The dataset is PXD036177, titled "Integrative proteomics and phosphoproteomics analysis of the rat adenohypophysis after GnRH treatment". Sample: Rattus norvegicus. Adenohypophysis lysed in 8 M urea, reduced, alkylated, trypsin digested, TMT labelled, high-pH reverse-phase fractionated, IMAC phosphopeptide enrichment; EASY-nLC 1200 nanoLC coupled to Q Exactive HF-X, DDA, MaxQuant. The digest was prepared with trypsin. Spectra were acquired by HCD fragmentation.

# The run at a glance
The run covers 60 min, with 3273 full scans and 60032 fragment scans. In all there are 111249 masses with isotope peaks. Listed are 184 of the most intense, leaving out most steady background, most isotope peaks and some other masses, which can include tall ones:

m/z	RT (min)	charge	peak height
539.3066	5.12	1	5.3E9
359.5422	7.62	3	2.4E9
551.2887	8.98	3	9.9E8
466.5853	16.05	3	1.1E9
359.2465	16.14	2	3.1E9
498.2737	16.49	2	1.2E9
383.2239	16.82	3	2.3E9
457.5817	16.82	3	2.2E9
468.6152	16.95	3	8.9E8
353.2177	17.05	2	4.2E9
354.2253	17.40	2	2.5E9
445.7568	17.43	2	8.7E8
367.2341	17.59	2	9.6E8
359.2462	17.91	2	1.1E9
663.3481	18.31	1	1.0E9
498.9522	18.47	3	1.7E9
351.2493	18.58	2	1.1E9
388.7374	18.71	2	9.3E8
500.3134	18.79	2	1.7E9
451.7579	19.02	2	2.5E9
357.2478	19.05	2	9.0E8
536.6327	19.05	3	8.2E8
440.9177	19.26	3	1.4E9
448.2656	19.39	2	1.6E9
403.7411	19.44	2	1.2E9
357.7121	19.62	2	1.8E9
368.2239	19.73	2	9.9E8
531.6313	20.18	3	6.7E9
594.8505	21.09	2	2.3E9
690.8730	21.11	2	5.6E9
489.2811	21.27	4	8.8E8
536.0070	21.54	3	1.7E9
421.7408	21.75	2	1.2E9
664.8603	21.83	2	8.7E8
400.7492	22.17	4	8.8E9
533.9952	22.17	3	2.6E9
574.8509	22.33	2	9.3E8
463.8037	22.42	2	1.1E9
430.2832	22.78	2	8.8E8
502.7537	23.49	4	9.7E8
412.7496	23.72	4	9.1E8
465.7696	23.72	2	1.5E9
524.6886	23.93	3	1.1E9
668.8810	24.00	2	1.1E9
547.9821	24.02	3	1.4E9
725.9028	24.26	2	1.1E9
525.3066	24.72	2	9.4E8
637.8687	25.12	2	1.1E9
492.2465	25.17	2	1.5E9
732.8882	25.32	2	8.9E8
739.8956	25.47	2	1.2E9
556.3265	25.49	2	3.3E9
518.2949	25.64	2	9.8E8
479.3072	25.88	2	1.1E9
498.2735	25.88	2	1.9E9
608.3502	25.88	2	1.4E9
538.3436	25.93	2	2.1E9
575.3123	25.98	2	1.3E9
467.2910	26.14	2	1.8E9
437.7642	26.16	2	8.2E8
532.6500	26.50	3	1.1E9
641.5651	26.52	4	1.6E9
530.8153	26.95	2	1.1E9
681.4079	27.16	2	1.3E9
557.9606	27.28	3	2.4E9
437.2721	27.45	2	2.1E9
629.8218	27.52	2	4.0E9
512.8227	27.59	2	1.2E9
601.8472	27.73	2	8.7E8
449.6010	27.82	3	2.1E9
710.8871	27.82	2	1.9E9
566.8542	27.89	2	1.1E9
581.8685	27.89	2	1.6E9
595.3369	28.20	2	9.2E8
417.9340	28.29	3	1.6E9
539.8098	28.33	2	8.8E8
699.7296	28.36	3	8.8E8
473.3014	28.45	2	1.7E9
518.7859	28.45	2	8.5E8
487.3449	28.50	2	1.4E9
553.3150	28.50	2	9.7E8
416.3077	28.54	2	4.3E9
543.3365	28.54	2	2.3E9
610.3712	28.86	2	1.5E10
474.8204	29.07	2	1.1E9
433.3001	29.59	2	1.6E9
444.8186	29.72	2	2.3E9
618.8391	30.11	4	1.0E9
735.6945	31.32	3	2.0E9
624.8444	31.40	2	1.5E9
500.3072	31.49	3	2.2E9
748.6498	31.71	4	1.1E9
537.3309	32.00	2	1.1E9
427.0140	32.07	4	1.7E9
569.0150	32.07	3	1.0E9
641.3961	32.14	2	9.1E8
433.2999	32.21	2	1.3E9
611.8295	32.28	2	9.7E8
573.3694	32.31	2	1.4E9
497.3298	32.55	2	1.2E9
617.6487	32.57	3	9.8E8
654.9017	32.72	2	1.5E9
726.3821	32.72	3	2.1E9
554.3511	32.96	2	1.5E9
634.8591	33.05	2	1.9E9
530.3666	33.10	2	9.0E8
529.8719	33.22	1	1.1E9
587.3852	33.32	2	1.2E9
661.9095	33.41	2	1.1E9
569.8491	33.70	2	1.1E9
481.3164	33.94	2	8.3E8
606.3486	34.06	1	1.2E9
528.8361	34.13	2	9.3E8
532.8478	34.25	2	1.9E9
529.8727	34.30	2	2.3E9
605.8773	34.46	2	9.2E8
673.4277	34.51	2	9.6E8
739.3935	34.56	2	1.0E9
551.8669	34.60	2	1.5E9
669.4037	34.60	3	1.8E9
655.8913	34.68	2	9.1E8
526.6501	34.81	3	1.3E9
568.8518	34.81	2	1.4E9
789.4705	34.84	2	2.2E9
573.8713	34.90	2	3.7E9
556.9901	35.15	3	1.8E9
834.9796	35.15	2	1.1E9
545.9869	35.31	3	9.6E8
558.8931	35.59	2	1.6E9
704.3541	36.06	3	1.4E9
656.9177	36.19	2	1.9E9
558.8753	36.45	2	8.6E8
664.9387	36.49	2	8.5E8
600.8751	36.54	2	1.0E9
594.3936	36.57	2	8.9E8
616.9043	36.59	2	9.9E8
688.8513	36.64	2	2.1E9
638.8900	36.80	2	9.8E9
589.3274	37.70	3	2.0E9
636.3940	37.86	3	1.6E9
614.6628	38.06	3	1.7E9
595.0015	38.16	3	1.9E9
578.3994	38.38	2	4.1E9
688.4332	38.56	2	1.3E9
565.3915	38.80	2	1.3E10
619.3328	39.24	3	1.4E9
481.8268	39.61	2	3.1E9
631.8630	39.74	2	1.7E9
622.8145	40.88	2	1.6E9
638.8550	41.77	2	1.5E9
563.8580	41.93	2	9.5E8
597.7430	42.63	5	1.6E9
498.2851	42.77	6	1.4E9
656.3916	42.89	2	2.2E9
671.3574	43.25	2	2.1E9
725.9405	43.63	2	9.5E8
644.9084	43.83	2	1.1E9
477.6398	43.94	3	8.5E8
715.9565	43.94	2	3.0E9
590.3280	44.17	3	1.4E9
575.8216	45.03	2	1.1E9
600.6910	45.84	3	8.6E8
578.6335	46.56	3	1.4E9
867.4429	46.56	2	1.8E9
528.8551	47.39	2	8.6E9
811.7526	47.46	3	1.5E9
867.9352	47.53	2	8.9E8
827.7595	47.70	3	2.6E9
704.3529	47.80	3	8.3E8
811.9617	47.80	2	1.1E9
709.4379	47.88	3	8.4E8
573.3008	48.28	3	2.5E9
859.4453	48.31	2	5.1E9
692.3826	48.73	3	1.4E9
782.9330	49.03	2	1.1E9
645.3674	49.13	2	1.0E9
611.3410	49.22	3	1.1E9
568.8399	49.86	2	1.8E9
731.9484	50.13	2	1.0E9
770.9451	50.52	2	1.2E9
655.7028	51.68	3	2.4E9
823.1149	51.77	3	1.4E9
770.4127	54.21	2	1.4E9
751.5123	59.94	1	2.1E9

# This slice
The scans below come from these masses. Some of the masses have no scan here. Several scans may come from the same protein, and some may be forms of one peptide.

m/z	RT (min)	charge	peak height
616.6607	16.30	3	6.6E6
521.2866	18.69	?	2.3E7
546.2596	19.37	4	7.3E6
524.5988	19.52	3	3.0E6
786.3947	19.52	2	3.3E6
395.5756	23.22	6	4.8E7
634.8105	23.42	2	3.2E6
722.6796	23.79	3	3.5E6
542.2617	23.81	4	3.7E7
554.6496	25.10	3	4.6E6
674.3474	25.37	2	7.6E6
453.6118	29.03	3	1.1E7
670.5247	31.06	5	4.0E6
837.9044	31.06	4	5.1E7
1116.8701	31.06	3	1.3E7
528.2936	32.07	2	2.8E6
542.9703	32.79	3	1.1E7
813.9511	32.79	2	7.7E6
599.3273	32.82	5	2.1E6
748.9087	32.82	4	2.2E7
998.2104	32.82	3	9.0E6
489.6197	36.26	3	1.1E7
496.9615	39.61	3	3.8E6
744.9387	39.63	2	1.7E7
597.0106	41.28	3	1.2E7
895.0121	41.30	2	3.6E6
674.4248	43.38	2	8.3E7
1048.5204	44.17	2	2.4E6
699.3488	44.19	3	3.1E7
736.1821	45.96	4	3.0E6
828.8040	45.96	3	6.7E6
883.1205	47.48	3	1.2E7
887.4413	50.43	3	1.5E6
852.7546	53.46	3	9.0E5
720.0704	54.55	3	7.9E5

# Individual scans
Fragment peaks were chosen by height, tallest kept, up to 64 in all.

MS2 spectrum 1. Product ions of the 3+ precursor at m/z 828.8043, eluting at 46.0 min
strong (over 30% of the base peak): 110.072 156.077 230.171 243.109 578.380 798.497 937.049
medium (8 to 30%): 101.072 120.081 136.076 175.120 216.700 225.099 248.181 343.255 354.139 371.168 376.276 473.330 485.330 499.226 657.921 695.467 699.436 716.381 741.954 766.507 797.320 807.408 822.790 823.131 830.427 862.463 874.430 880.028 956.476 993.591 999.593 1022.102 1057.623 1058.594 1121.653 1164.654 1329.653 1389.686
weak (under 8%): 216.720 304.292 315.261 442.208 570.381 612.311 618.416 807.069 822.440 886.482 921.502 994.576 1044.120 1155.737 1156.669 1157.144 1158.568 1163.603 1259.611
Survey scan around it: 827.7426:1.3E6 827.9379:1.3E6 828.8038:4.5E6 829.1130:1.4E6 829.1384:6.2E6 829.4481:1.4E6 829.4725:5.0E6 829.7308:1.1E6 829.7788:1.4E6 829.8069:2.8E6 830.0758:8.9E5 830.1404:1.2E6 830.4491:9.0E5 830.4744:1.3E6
Annotation: 101.072 [imm(Q)], 110.072 [imm(H)], 136.076 [imm(Y)], 156.077 [y1], 225.099 [y2-H2O], 230.171 [tag ion], 243.109 [y2], 315.261 [a1], 343.255 [b1], 354.139 [y3-NH3], 371.168 [y3], 442.208 [y4], 499.226 [y5], 570.381 [b3], 578.380 [b6 2+], 612.311 [y6], 741.954 [b9 2+], 798.497 [b5], 822.790 [precursor-H2O 3+], 823.131 [precursor-NH3 3+], 880.028 [b11 2+], 937.049 [b12 2+], 993.591 [b13 2+], 1022.102 [b14 2+], 1057.623 [b15 2+], 1121.653 [b16 2+], 1329.653 [y12]
Candidate: (+229.16)-IINEVK(+229.16)PTEIYNLGAQSH (prob. 99%)

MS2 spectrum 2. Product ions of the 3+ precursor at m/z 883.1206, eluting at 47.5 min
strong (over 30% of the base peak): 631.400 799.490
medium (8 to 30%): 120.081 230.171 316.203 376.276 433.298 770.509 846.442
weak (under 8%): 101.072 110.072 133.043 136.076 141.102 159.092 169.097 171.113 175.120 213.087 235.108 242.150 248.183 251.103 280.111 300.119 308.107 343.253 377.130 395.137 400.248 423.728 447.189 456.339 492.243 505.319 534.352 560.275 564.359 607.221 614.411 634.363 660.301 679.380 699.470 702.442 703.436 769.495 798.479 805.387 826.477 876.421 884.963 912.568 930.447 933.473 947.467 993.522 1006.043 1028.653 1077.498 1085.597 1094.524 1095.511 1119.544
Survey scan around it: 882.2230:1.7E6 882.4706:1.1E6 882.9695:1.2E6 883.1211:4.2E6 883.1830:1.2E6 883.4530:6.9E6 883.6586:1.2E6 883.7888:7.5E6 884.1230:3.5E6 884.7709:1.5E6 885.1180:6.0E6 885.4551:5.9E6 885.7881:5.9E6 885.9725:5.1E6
Annotation: 159.092 [imm(W)], 230.171 [tag ion], 343.253 [b1], 376.276 [y1], 423.728 [y5 2+], 456.339 [b2], 505.319 [y2], 560.275 [y7 2+], 614.411 [b4], 634.363 [y3], 826.477 [b6], 846.442 [y5], 933.473 [y6], 1085.597 [b9], 1119.544 [y7]
Candidate: (+229.16)-LLASPDASTLENSWSPDEEK(+229.16) (prob. 99%)

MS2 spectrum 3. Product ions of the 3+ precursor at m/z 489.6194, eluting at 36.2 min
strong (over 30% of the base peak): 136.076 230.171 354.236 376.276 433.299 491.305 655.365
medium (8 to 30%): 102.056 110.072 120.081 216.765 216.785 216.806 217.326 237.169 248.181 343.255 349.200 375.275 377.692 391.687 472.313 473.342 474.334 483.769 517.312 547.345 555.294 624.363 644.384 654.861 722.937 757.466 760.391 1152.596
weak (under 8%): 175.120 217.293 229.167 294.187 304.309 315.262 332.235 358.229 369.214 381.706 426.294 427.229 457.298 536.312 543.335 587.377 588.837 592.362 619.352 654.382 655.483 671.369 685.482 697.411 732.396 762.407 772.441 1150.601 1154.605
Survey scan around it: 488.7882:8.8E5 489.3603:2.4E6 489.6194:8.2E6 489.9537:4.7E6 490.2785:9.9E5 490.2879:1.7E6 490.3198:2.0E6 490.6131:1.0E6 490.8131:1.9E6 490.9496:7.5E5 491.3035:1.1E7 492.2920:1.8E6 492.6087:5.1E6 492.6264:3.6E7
Annotation: 230.171 [tag ion], 237.169 [y2 2+], 315.262 [a1], 343.255 [b1], 376.276 [y1], 685.482 [y4]
Candidate: (+229.16)-IC(+57.02)QEVLPK(+229.16) with a sodium ion in place of a proton (+21.982 Da) (unlocalised) (prob. 40%)

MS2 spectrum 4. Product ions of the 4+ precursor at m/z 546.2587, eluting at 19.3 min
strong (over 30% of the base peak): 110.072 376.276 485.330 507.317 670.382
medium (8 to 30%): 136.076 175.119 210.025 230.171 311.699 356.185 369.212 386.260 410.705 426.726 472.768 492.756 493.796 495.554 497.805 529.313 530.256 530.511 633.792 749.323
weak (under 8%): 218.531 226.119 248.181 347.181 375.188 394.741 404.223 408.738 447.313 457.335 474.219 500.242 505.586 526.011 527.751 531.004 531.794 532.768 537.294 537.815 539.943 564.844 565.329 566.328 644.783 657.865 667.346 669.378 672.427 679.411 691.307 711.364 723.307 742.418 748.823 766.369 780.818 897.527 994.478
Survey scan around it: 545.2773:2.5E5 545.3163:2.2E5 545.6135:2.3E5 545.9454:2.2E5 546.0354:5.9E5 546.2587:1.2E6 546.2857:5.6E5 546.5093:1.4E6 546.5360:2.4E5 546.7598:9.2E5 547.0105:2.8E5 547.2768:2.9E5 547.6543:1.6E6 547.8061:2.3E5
Annotation: 110.072 [imm(H)], 136.076 [imm(Y)], 230.171 [tag ion], 311.699 [b4 2+], 369.212 [b5 2+], 376.276 [y1], 386.260 [b2], 404.223 [y4 2+], 426.726 [b6 2+], 457.335 [a3], 485.330 [b3], 500.242 [b7 2+], 507.317 [y2], 527.751 [y6 2+], 530.256 [precursor-CH4SO 4+], 530.511 [precursor-CH4SO 4+ M+1], 644.783 [b9 2+], 670.382 [y3], 691.307 [y9-CH4SO 2+], 723.307 [y9 2+], 748.823 [y10-CH4SO 2+], 749.323 [y10-CH4SO 2+ M+1], 780.818 [y10 2+]
Candidate: (+229.16)-GVVHDDM(+15.99)EC(+57.02)SHYMK(+229.16) (prob. 99%)

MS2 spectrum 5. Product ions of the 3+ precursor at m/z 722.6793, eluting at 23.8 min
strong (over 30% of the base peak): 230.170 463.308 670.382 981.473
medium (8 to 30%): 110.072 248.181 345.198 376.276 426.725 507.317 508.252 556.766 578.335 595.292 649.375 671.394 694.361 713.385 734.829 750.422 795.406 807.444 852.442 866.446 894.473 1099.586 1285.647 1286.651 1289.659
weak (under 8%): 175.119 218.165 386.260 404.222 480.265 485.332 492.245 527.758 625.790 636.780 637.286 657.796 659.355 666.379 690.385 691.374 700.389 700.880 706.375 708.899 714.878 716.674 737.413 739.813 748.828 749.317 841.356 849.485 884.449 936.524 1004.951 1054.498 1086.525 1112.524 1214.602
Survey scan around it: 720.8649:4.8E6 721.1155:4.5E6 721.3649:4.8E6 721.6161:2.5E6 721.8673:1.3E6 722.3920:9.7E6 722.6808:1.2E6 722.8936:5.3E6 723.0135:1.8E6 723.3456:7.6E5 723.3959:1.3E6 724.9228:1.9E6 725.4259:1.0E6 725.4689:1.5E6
Relative to scan 4, the neutral mass is about 15.99 Da lighter. Recurring here: that scan's b2, b3, b6 2+, y1, y2, y3, y4 2+ and y6 2+. Shifted by that mass, divided by the ion's charge: scan 4's b7 2+ to 492.245, b9 2+ to 636.780.
Annotation: 110.072 [imm(H)], 230.170 [tag ion], 376.276 [y1], 386.260 [b2], 404.222 [y4 2+], 426.725 [b6 2+], 485.332 [b3], 492.245 [b7 2+], 507.317 [y2], 527.758 [y6 2+], 556.766 [b8 2+], 636.780 [b9 2+], 637.286 [b9 2+ M+1], 657.796 [y8 2+], 670.382 [y3], 716.674 [precursor-H2O 3+], 737.413 [b5], 739.813 [b11-H2O 2+], 748.828 [b11 2+], 807.444 [y4], 841.356 [y11 2+], 852.442 [b6], 894.473 [y5], 1054.498 [y6], 1112.524 [b8]
Candidate: (+229.16)-GVVHDDMEC(+57.02)SHYMK(+229.16) (prob. 99%)

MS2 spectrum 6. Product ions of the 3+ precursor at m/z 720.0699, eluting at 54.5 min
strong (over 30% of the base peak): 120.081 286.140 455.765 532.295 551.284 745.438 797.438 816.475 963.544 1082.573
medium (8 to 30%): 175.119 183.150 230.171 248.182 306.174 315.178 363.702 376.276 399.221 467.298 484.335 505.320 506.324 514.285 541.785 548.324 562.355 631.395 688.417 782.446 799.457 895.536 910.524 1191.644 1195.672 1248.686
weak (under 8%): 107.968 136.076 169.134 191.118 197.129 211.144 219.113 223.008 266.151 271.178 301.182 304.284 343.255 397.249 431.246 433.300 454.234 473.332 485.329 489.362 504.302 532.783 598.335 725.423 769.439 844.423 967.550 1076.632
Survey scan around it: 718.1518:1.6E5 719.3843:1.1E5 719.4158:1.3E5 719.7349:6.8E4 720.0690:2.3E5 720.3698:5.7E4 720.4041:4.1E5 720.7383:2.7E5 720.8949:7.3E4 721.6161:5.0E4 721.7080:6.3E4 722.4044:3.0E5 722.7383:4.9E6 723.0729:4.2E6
Annotation: 120.081 [imm(F)], 169.134 [int PV-CO], 175.119 [y1], 191.118 [int FA-CO], 197.129 [int PV], 219.113 [int FA], 230.171 [tag ion], 266.151 [int PPA], 271.178 [y2-NH3], 286.140 [int STP], 431.246 [b3], 454.234 [int PALGD], 467.298 [y4-NH3], 504.302 [a4], 514.285 [b4-H2O], 532.295 [b4], 551.284 [int PPALGD], 631.395 [y5], 688.417 [y6], 745.438 [y7], 769.439 [a7], 797.438 [b7], 816.475 [y8], 910.524 [b8], 963.544 [y9], 967.550 [b9], 1076.632 [y10], 1082.573 [b10], 1248.686 [y12]
Candidate: (+229.16)-GGSTPPALGDLFAGGFPVLR (prob. 99%)

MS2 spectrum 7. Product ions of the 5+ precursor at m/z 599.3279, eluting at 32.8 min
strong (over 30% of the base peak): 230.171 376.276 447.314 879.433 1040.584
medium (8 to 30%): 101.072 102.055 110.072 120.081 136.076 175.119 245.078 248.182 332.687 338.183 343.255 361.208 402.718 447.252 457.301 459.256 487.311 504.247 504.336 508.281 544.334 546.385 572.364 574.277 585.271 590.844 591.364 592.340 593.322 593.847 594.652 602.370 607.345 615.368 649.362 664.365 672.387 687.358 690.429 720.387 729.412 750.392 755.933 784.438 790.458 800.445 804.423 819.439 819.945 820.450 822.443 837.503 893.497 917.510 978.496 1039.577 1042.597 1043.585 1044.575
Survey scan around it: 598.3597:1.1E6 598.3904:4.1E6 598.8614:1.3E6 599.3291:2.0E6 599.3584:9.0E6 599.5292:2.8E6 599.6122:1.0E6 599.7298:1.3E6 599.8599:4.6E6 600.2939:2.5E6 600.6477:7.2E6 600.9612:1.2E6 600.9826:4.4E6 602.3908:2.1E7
Annotation: 101.072 [imm(Q)], 102.055 [imm(E)], 230.171 [tag ion], 376.276 [y1], 447.314 [y2], 457.301 [b3], 544.334 [b4], 546.385 [y3], 615.368 [b5], 672.387 [b6], 790.458 [y5], 800.445 [b7]
Candidate: (+229.16)-GAVSAGQQELDK(+229.16)ESGTSVDEVAK(+229.16) (prob. 90%)

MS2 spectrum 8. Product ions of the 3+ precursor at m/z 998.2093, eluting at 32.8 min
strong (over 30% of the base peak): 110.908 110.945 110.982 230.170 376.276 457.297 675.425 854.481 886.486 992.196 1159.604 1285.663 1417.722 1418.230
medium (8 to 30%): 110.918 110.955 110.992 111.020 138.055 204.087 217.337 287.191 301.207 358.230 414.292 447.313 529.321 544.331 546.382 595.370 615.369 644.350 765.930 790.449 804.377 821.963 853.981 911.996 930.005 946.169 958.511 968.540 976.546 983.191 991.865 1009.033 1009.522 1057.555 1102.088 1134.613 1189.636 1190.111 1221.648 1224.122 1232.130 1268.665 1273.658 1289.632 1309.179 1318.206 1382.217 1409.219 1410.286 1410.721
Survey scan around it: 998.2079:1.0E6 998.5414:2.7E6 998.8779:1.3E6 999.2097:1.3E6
Same neutral mass as scan 7, at another charge and at about the same time. The peaks in common include scan 7's b3, b4, b5, y1, y2, y3 and y5.
Annotation: 230.170 [tag ion], 287.191 [b1], 358.230 [b2], 376.276 [y1], 447.313 [y2], 457.297 [b3], 544.331 [b4], 546.382 [y3], 615.369 [b5], 675.425 [y4], 790.449 [y5], 821.963 [b12 2+], 854.481 [y12 2+], 886.486 [b13 2+], 911.996 [y13 2+], 930.005 [b14 2+], 958.511 [b15 2+], 968.540 [y14 2+], 976.546 [y7], 992.196 [precursor-H2O 3+], 1009.033 [b16 2+], 1057.555 [b9], 1102.088 [b18 2+], 1134.613 [y9], 1159.604 [b19 2+], 1189.636 [y18 2+], 1221.648 [y10], 1224.122 [b20 2+], 1268.665 [y20 2+], 1273.658 [b21 2+], 1285.663 [b11], 1309.179 [b22 2+], 1318.206 [y21 2+]
Candidate: (+229.16)-GAVSAGQQELDK(+229.16)ESGTSVDEVAK(+229.16) (prob. 99%)

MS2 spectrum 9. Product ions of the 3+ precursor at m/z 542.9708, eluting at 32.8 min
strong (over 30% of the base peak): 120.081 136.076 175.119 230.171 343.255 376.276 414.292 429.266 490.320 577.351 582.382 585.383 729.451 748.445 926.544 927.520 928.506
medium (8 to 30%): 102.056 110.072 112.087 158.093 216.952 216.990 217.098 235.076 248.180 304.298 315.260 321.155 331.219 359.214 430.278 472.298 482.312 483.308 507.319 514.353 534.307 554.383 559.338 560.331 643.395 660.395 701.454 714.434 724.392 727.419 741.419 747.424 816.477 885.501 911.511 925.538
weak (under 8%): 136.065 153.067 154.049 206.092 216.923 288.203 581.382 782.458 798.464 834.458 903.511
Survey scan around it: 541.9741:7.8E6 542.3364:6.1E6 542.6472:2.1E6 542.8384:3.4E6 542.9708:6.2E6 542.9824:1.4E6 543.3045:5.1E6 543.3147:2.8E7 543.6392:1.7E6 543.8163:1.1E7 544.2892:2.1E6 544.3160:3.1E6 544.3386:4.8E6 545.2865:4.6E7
Annotation: 120.081 [imm(F)], 230.171 [tag ion], 315.260 [a1], 343.255 [b1], 376.276 [y1], 414.292 [b2], 490.320 [y2], 554.383 [a4], 559.338 [y3-H2O], 577.351 [y3], 582.382 [b4], 701.454 [a5], 724.392 [y4], 729.451 [b5], 747.424 [y5-CH4SO], 798.464 [b6-H2O], 816.477 [b6], 834.458 [y6-CH4SO], 885.501 [b7-H2O], 903.511 [b7]
Candidate: (+229.16)-IAPAFSSM(+15.99)SNK(+229.16) (prob. 99%)

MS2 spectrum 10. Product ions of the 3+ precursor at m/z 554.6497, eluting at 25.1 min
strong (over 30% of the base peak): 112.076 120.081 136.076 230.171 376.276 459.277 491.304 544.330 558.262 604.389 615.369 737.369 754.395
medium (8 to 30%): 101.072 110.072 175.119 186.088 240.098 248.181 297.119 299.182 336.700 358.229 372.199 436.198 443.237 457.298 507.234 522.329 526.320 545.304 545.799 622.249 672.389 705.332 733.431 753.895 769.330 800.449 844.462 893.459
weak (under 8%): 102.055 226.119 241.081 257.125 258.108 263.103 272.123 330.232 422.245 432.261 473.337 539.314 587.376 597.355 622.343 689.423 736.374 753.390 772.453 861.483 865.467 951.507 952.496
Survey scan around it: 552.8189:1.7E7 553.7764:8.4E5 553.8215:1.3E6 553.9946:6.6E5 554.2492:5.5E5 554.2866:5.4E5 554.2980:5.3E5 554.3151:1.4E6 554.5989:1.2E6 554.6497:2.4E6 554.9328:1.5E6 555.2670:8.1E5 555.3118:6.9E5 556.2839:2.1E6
Annotation: 101.072 [imm(Q)], 102.055 [imm(E)], 230.171 [tag ion], 257.125 [int AGQ], 330.232 [a2], 358.229 [b2], 376.276 [y1], 422.245 [y5-H2O 2+], 457.298 [b3], 491.304 [y2], 526.320 [b4-H2O], 544.330 [b4], 587.376 [a5], 597.355 [b5-H2O], 604.389 [y3], 615.369 [b5], 672.389 [b6], 733.431 [y4], 772.453 [a7], 800.449 [b7], 844.462 [y5-NH3], 861.483 [y5]
Candidate: (+229.16)-GAVSAGQQELDK(+229.16) as its M+1 isotope (prob. 99%)

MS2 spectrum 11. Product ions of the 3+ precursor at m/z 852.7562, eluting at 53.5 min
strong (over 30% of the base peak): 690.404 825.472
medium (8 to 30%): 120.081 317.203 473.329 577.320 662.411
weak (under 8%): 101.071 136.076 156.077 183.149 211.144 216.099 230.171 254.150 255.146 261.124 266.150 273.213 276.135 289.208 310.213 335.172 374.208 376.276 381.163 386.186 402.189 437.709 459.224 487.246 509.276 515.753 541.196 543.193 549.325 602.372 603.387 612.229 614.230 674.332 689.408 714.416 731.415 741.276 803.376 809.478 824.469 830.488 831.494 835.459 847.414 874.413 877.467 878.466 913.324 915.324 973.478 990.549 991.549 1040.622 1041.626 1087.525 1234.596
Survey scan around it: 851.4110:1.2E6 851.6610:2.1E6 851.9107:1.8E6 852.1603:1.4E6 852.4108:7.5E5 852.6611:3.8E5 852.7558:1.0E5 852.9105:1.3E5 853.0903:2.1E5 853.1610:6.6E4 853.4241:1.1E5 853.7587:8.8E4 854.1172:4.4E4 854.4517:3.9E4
Annotation: 101.071 [imm(Q)], 120.081 [imm(F)], 136.076 [imm(Y)], 156.077 [y1], 230.171 [tag ion], 255.146 [y2], 386.186 [y3], 674.332 [b4], 803.376 [b5], 847.414 [y7], 874.413 [b6], 973.478 [b7], 1087.525 [b9], 1234.596 [b10]
Candidate: (+229.16)-QDSNEAVGGFFSQIGQLYMVH (prob. 90%)

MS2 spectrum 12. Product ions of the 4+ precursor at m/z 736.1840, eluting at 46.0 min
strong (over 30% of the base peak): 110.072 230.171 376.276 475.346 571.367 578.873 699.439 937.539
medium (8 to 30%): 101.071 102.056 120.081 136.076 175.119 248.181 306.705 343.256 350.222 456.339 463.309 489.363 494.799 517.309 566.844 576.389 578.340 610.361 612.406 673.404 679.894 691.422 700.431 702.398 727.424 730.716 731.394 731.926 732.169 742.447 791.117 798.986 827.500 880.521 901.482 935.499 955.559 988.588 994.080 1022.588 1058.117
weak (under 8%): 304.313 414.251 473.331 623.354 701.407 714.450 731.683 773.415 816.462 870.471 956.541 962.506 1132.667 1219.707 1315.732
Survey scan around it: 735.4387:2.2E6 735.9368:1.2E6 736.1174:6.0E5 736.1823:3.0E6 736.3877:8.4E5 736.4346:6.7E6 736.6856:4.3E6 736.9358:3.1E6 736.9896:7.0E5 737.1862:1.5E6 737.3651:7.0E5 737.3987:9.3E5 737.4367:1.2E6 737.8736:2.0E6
Annotation: 101.071 [imm(Q)], 102.056 [imm(E)], 110.072 [imm(H)], 136.076 [imm(Y)], 230.171 [tag ion], 306.705 [y3 2+], 343.256 [b1], 350.222 [y4 2+], 376.276 [y1], 414.251 [y5 2+], 456.339 [b2], 475.346 [y2], 571.367 [b3], 578.873 [b6 2+], 612.406 [y3], 699.439 [y4], 701.407 [int N(+0.98)EVK(+229.16)], 731.683 [precursor-H2O 4+], 731.926 [precursor-NH3 4+], 742.447 [b9 2+], 791.117 [y17 3+], 798.986 [b10 2+], 827.500 [y5], 880.521 [b11 2+], 937.539 [b12 2+], 955.559 [y7], 994.080 [b13 2+], 1022.588 [b14 2+], 1058.117 [b15 2+]
Candidate: (+229.16)-IIN(+0.98)EVK(+229.16)PTEIYNLGAQSHVK(+229.16) (prob. 99%)

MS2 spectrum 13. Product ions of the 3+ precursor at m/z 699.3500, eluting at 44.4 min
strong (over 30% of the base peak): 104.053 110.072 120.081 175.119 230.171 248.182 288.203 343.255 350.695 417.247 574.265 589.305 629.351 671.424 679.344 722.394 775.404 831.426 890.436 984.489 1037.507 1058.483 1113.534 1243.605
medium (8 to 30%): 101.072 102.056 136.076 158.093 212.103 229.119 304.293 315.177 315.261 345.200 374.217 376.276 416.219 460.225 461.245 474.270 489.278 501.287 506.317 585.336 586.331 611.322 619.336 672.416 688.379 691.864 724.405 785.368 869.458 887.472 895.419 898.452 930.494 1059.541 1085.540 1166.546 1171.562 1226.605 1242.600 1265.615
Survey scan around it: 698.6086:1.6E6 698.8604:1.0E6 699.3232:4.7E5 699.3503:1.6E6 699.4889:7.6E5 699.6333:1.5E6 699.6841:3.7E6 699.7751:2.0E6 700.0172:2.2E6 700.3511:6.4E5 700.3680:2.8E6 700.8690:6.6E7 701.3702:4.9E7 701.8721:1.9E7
Annotation: 101.072 [imm(Q)], 102.056 [imm(E)], 104.053 [imm(M)], 120.081 [imm(F)], 158.093 [y1-NH3], 175.119 [y1], 230.171 [tag ion], 345.200 [b1], 374.217 [y3], 461.245 [y4], 501.287 [b3], 589.305 [y5], 629.351 [b4], 688.379 [y6], 775.404 [y7], 831.426 [b6], 890.436 [y8], 930.494 [b7], 1037.507 [y9], 1059.541 [b8], 1166.546 [y10], 1265.615 [y11]
Candidate: (+229.16)-N(+0.98)GVQAMVEFDSVQSAQR (prob. 99%)

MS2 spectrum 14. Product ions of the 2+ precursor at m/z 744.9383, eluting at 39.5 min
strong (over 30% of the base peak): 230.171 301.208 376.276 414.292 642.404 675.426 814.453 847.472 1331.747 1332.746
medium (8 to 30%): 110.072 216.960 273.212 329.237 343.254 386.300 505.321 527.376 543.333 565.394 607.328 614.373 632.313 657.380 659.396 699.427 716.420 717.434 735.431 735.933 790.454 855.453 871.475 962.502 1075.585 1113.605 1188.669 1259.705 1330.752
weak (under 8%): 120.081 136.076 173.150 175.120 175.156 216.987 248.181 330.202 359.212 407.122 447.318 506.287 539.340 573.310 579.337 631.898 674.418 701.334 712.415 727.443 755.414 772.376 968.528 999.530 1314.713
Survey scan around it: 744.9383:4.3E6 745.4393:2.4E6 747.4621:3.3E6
Annotation: 230.171 [tag ion], 273.212 [a1], 301.208 [b1], 376.276 [y1], 386.300 [a2], 414.292 [b2], 505.321 [y2], 527.376 [b3], 642.404 [b4], 675.426 [y4], 699.427 [b5], 735.933 [precursor-H2O 2+], 790.454 [y5], 814.453 [b6], 847.472 [y6], 871.475 [b7], 962.502 [y7], 1075.585 [y8], 1113.605 [b9], 1188.669 [y9]
Candidate: (+229.16)-AILDGN(+0.98)GLEK(+229.16) (prob. 99%)

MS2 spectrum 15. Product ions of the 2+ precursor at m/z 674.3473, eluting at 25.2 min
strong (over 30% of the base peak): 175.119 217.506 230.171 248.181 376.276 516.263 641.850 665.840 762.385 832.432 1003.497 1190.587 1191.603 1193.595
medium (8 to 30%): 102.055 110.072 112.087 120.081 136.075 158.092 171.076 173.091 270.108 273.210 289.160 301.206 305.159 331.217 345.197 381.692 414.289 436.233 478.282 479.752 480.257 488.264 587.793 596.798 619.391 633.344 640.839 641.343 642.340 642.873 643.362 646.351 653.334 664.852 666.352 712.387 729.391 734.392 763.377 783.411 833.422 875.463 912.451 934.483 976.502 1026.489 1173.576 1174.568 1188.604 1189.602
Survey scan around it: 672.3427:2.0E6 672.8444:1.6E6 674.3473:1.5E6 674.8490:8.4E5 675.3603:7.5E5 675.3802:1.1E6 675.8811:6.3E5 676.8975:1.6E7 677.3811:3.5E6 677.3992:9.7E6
Annotation: 102.055 [imm(E)], 112.087 [imm(R-NH3)], 120.081 [imm(F)], 158.092 [y1-NH3], 175.119 [y1], 230.171 [tag ion], 305.159 [y2-NH3], 345.197 [b1], 436.233 [y3], 488.264 [a3], 516.263 [b3], 665.840 [precursor-NH3 2+], 712.387 [b5], 783.411 [b6], 832.432 [y7], 1003.497 [y9], 1173.576 [b9]
Candidate: (+229.16)-N(+0.98)GNPVAENFR (prob. 99%)

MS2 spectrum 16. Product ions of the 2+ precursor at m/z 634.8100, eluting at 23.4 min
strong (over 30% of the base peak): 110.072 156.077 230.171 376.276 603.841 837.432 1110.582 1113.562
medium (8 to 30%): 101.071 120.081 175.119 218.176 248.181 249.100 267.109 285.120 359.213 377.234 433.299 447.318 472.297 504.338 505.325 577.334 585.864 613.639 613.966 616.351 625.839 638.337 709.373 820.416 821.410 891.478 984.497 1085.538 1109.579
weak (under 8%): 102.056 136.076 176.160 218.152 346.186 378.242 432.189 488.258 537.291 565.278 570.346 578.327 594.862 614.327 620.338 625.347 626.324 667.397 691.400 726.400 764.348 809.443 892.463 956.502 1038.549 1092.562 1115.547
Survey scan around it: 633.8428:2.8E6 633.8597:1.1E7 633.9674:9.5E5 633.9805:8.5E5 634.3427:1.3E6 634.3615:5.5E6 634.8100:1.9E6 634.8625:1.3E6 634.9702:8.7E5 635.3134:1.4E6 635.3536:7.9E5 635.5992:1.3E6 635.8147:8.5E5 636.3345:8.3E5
Annotation: 101.071 [imm(Q)], 102.056 [imm(E)], 110.072 [imm(H)], 120.081 [imm(F)], 136.076 [imm(Y)], 156.077 [y1], 230.171 [tag ion], 267.109 [y2-H2O], 285.120 [y2], 432.189 [y3], 537.291 [b3], 638.337 [b4], 709.373 [b5], 809.443 [a6], 837.432 [b6], 956.502 [a7], 984.497 [b7]
Candidate: (+229.16)-GSYTAQFEH (prob. 99%)

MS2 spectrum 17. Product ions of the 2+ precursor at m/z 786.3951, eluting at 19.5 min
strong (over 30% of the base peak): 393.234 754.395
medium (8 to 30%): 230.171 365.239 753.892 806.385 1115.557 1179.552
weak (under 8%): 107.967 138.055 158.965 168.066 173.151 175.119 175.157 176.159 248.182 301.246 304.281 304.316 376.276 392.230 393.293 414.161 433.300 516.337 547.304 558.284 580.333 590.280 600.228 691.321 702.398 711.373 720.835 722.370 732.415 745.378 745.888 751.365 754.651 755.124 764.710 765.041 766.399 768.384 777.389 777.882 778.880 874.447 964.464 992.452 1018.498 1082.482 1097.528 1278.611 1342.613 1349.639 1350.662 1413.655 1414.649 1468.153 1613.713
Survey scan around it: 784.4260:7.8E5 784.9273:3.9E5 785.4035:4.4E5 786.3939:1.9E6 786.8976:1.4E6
Annotation: 230.171 [tag ion], 365.239 [a1], 376.276 [y1], 393.234 [b1], 414.161 [int PGSGD], 433.300 [y2], 516.337 [y3-CH4SO], 547.304 [b3], 558.284 [y10-CH4SO 2+], 580.333 [y3], 590.280 [y10 2+], 702.398 [y5-CH4SO], 754.395 [precursor-CH4SO 2+], 766.399 [y5], 777.389 [precursor-H2O 2+], 777.882 [precursor-NH3 2+], 806.385 [b6], 874.447 [y7-CH4SO], 964.464 [a8], 992.452 [b8], 1018.498 [y9-CH4SO], 1115.557 [y10-CH4SO], 1179.552 [y10]
Candidate: (+229.16)-YPGSGDGEM(+15.99)GK(+229.16) (prob. 99%)

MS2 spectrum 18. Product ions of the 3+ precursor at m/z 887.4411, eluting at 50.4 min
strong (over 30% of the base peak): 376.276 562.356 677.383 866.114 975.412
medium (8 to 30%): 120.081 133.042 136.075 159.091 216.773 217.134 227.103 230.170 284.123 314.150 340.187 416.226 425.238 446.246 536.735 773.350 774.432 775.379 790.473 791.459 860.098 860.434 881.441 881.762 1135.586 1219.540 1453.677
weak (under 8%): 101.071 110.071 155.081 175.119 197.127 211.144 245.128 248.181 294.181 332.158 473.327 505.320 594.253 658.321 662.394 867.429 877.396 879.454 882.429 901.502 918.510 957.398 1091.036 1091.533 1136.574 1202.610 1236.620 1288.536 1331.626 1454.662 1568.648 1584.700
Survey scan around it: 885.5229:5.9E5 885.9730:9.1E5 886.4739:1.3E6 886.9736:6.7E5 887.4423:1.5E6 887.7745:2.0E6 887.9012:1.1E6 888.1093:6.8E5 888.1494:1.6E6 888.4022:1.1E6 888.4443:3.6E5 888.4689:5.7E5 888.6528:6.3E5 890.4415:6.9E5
Annotation: none made
Candidate: unknown
Several fragments fit a peptide of similar m/z: (+229.16)-SEPDDSDPFSFDGPEIMGC(+57.02)TGC(+57.02)QIDWK(+229.16)/4 at m/z 887.90, with 376.276 [y1], 446.246 [b2], 562.356 [y2], 658.321 [b4], 677.383 [y3], 773.350 [b5], 975.412 [b7], 1219.540 [b9], 1236.620 [y8], 1453.677 [y10]

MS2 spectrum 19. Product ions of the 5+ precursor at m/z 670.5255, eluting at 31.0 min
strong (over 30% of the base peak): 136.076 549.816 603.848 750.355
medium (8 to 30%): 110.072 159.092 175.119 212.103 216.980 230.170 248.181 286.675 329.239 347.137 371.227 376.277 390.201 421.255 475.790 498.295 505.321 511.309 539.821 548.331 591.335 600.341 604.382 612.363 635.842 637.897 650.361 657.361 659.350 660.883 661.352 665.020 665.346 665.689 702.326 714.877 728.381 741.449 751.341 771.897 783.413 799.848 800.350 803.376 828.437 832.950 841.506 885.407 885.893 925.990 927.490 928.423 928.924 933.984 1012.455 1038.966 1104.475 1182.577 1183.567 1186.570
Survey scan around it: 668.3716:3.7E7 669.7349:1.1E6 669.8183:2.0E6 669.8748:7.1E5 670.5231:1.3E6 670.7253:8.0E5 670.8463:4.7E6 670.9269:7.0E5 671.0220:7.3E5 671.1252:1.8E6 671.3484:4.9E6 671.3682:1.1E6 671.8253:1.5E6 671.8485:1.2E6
Annotation: 136.076 [imm(Y)], 159.092 [imm(W)], 175.119 [y1], 230.170 [tag ion], 549.816 [y8 2+], 635.842 [y10 2+], 702.326 [b4], 728.381 [y12 2+], 771.897 [y13 2+], 803.376 [b5], 828.437 [y14 2+], 933.984 [y16 2+], 1104.475 [b7]
Candidate: (+229.16)-NDQDTWDYTNPNLSGQGDPGSNPNK(+229.16)R (prob. 90%)

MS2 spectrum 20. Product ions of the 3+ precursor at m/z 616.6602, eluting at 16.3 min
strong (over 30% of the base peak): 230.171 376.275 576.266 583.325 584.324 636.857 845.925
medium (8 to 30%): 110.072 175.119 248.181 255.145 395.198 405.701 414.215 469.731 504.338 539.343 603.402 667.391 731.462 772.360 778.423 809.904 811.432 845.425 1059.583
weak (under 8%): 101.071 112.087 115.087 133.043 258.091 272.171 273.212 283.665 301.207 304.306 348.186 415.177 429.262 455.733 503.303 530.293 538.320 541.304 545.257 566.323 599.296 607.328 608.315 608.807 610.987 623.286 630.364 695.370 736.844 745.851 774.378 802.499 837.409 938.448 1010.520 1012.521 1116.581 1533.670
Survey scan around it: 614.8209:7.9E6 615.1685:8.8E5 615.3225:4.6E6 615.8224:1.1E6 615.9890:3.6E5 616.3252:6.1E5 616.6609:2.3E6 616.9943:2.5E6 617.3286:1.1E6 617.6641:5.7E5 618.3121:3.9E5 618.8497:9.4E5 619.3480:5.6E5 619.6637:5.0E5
Annotation: 101.071 [imm(Q)], 112.087 [imm(R-NH3)], 133.043 [imm(C(cam))], 230.171 [tag ion], 273.212 [a1], 301.207 [b1], 376.275 [y1], 395.198 [b5 2+], 504.338 [y2], 530.293 [y8 2+], 576.266 [b3], 603.402 [y3], 610.987 [precursor-NH3 3+], 623.286 [b10 2+], 636.857 [y10 2+], 731.462 [y5], 736.844 [b12 2+], 772.360 [b5-NH3], 774.378 [y12 2+], 802.499 [y6], 1059.583 [y8]
Candidate: (+229.16)-AC(+57.02)DGRPC(+57.02)AGAVQK(+229.16) (prob. 99%)

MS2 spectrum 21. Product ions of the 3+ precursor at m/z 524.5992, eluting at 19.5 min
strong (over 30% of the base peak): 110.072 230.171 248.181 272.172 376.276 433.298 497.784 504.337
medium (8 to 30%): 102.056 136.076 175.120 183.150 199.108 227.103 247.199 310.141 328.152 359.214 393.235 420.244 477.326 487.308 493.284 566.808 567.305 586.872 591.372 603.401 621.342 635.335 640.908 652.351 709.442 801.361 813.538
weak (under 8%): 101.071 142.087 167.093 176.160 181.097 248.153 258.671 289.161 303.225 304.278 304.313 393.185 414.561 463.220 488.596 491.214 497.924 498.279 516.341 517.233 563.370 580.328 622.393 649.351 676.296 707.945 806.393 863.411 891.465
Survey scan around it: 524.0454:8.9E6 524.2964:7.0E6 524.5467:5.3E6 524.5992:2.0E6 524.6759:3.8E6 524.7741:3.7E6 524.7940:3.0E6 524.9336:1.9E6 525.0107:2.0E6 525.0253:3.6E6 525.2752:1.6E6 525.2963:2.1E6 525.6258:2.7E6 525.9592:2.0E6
The same neutral mass as scan 17, in a different charge state and at about the same time. Shared peaks include that scan's b1, b6, y1, y2 and y3.
Annotation: 102.056 [imm(E)], 136.076 [imm(Y)], 230.171 [tag ion], 376.276 [y1], 393.235 [b1], 433.298 [y2], 580.328 [y3], 806.393 [b6], 863.411 [b7]
Candidate: (+229.16)-YPGSGDGEM(+15.99)GK(+229.16) (prob. 90%)

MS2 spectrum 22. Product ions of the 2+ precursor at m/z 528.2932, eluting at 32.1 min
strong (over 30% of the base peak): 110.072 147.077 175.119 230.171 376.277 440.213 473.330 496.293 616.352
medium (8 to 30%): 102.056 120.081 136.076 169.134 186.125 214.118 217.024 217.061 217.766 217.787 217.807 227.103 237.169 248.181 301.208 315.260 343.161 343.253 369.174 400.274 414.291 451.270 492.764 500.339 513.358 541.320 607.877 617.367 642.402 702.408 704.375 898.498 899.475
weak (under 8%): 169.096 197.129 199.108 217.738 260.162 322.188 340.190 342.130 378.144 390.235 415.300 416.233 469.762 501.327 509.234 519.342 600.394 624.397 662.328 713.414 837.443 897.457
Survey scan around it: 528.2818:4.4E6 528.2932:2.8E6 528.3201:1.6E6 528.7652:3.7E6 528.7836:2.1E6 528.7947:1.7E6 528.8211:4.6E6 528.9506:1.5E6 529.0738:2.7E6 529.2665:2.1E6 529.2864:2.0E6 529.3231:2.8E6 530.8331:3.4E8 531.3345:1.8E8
Annotation: none made
Candidate: no reliable match

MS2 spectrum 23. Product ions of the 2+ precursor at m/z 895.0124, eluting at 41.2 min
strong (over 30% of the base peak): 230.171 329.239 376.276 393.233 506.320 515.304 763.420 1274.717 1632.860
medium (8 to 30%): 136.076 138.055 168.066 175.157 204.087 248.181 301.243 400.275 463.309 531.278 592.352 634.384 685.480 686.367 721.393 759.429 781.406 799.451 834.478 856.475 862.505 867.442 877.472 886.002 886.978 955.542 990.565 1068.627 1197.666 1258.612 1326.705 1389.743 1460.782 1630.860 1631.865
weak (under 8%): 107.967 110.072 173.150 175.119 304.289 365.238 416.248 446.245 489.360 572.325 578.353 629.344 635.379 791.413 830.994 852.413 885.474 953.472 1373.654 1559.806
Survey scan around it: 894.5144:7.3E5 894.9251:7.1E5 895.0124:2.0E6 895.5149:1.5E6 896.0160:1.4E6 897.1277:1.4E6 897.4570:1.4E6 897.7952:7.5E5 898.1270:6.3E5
Annotation: 230.171 [tag ion], 301.243 [a1], 329.239 [b1], 376.276 [y1], 400.275 [b2], 463.309 [y2], 515.304 [b3], 572.325 [b4], 592.352 [y3], 629.344 [b5], 686.367 [b6], 721.393 [y4], 799.451 [b7], 834.478 [y5], 856.475 [b8], 886.002 [precursor-H2O 2+], 955.542 [b9], 990.565 [y7], 1068.627 [b10], 1197.666 [b11], 1274.717 [y11], 1326.705 [b12], 1389.743 [y12], 1460.782 [y13]
Candidate: (+229.16)-VADGGGLGVIEESK(+229.16) (prob. 99%)

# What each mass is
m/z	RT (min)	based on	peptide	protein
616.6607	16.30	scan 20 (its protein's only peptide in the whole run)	(+229.16)-AC(+57.02)DGRPC(+57.02)AGAVQK(+229.16)	Serine/threonine kinase 19 (A0A8I6AJX3) (rests on one peptide)
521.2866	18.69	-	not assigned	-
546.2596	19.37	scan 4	(+229.16)-GVVHDDM(+15.99)EC(+57.02)SHYMK(+229.16)	Metap2
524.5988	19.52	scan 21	(+229.16)-YPGSGDGEM(+15.99)GK(+229.16)	Gmds
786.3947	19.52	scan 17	(+229.16)-YPGSGDGEM(+15.99)GK(+229.16)	Gmds
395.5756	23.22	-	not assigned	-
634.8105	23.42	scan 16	(+229.16)-GSYTAQFEH	Metap2
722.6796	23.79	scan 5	(+229.16)-GVVHDDMEC(+57.02)SHYMK(+229.16)	Metap2
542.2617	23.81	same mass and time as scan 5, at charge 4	(+229.16)-GVVHDDMEC(+57.02)SHYMK(+229.16)	Metap2
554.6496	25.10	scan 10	(+229.16)-GAVSAGQQELDK(+229.16) as its M+1 isotope	Metap2
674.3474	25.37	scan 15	(+229.16)-N(+0.98)GNPVAENFR	Ptgr2
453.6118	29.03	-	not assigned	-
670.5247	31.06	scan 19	(+229.16)-NDQDTWDYTNPNLSGQGDPGSNPNK(+229.16)R	Hnrnpl
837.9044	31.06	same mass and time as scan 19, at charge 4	(+229.16)-NDQDTWDYTNPNLSGQGDPGSNPNK(+229.16)R	Hnrnpl
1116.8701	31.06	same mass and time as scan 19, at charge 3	(+229.16)-NDQDTWDYTNPNLSGQGDPGSNPNK(+229.16)R	Hnrnpl
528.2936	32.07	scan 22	not assigned	-
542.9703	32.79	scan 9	(+229.16)-IAPAFSSM(+15.99)SNK(+229.16)	Txnl1
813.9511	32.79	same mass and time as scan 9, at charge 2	(+229.16)-IAPAFSSM(+15.99)SNK(+229.16)	Txnl1
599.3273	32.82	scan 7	(+229.16)-GAVSAGQQELDK(+229.16)ESGTSVDEVAK(+229.16)	Metap2
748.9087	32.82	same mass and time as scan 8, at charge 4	(+229.16)-GAVSAGQQELDK(+229.16)ESGTSVDEVAK(+229.16)	Metap2
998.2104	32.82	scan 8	(+229.16)-GAVSAGQQELDK(+229.16)ESGTSVDEVAK(+229.16)	Metap2
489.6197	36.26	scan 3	(+229.16)-IC(+57.02)QEVLPK(+229.16) with a sodium ion in place of a proton (+21.982 Da) (unlocalised) (only a guess)	Nipsnap2, if the peptide is right
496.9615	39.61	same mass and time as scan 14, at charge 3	(+229.16)-AILDGN(+0.98)GLEK(+229.16)	Ptgr2
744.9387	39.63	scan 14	(+229.16)-AILDGN(+0.98)GLEK(+229.16)	Ptgr2
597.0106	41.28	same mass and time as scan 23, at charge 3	(+229.16)-VADGGGLGVIEESK(+229.16)	Ptgr2
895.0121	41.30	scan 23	(+229.16)-VADGGGLGVIEESK(+229.16)	Ptgr2
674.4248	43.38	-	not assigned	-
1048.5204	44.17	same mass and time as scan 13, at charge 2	(+229.16)-N(+0.98)GVQAMVEFDSVQSAQR	Hnrnpl
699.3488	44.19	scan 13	(+229.16)-N(+0.98)GVQAMVEFDSVQSAQR	Hnrnpl
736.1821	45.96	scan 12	(+229.16)-IIN(+0.98)EVK(+229.16)PTEIYNLGAQSHVK(+229.16)	Gmds
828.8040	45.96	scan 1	(+229.16)-IINEVK(+229.16)PTEIYNLGAQSH	Gmds
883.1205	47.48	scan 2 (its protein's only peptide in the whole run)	(+229.16)-LLASPDASTLENSWSPDEEK(+229.16)	Tcirg1 (rests on one peptide)
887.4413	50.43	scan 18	not assigned	-
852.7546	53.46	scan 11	(+229.16)-QDSNEAVGGFFSQIGQLYMVH	Nipsnap2
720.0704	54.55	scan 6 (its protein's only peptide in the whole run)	(+229.16)-GGSTPPALGDLFAGGFPVLR	Wipf3 (rests on one peptide)

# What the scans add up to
- Scans 1, 12, 17 and 21: 3 peptides of GDP-mannose 4,6 dehydratase (Gmds, F7FFK9). These scans cover residues 11-21 and 96-115 of its 372 residues.
- Scans 4, 5, 7, 8, 10 and 16: 4 peptides of Methionine aminopeptidase 2 (Metap2, P38062). These scans cover residues 47-69, 372-385 and 452-460 of its 478 residues.
- Scans 13 and 19: 2 peptides of Heterogeneous nuclear ribonucleoprotein L (Hnrnpl, F1LQ48). These scans cover residues 227-243 and 275-300 of its 623 residues.
- Scans 14, 15 and 23: 3 peptides of Prostaglandin reductase 2 (Ptgr2, Q5BK81). These scans cover residues 15-24, 73-86 and 107-116 of its 351 residues.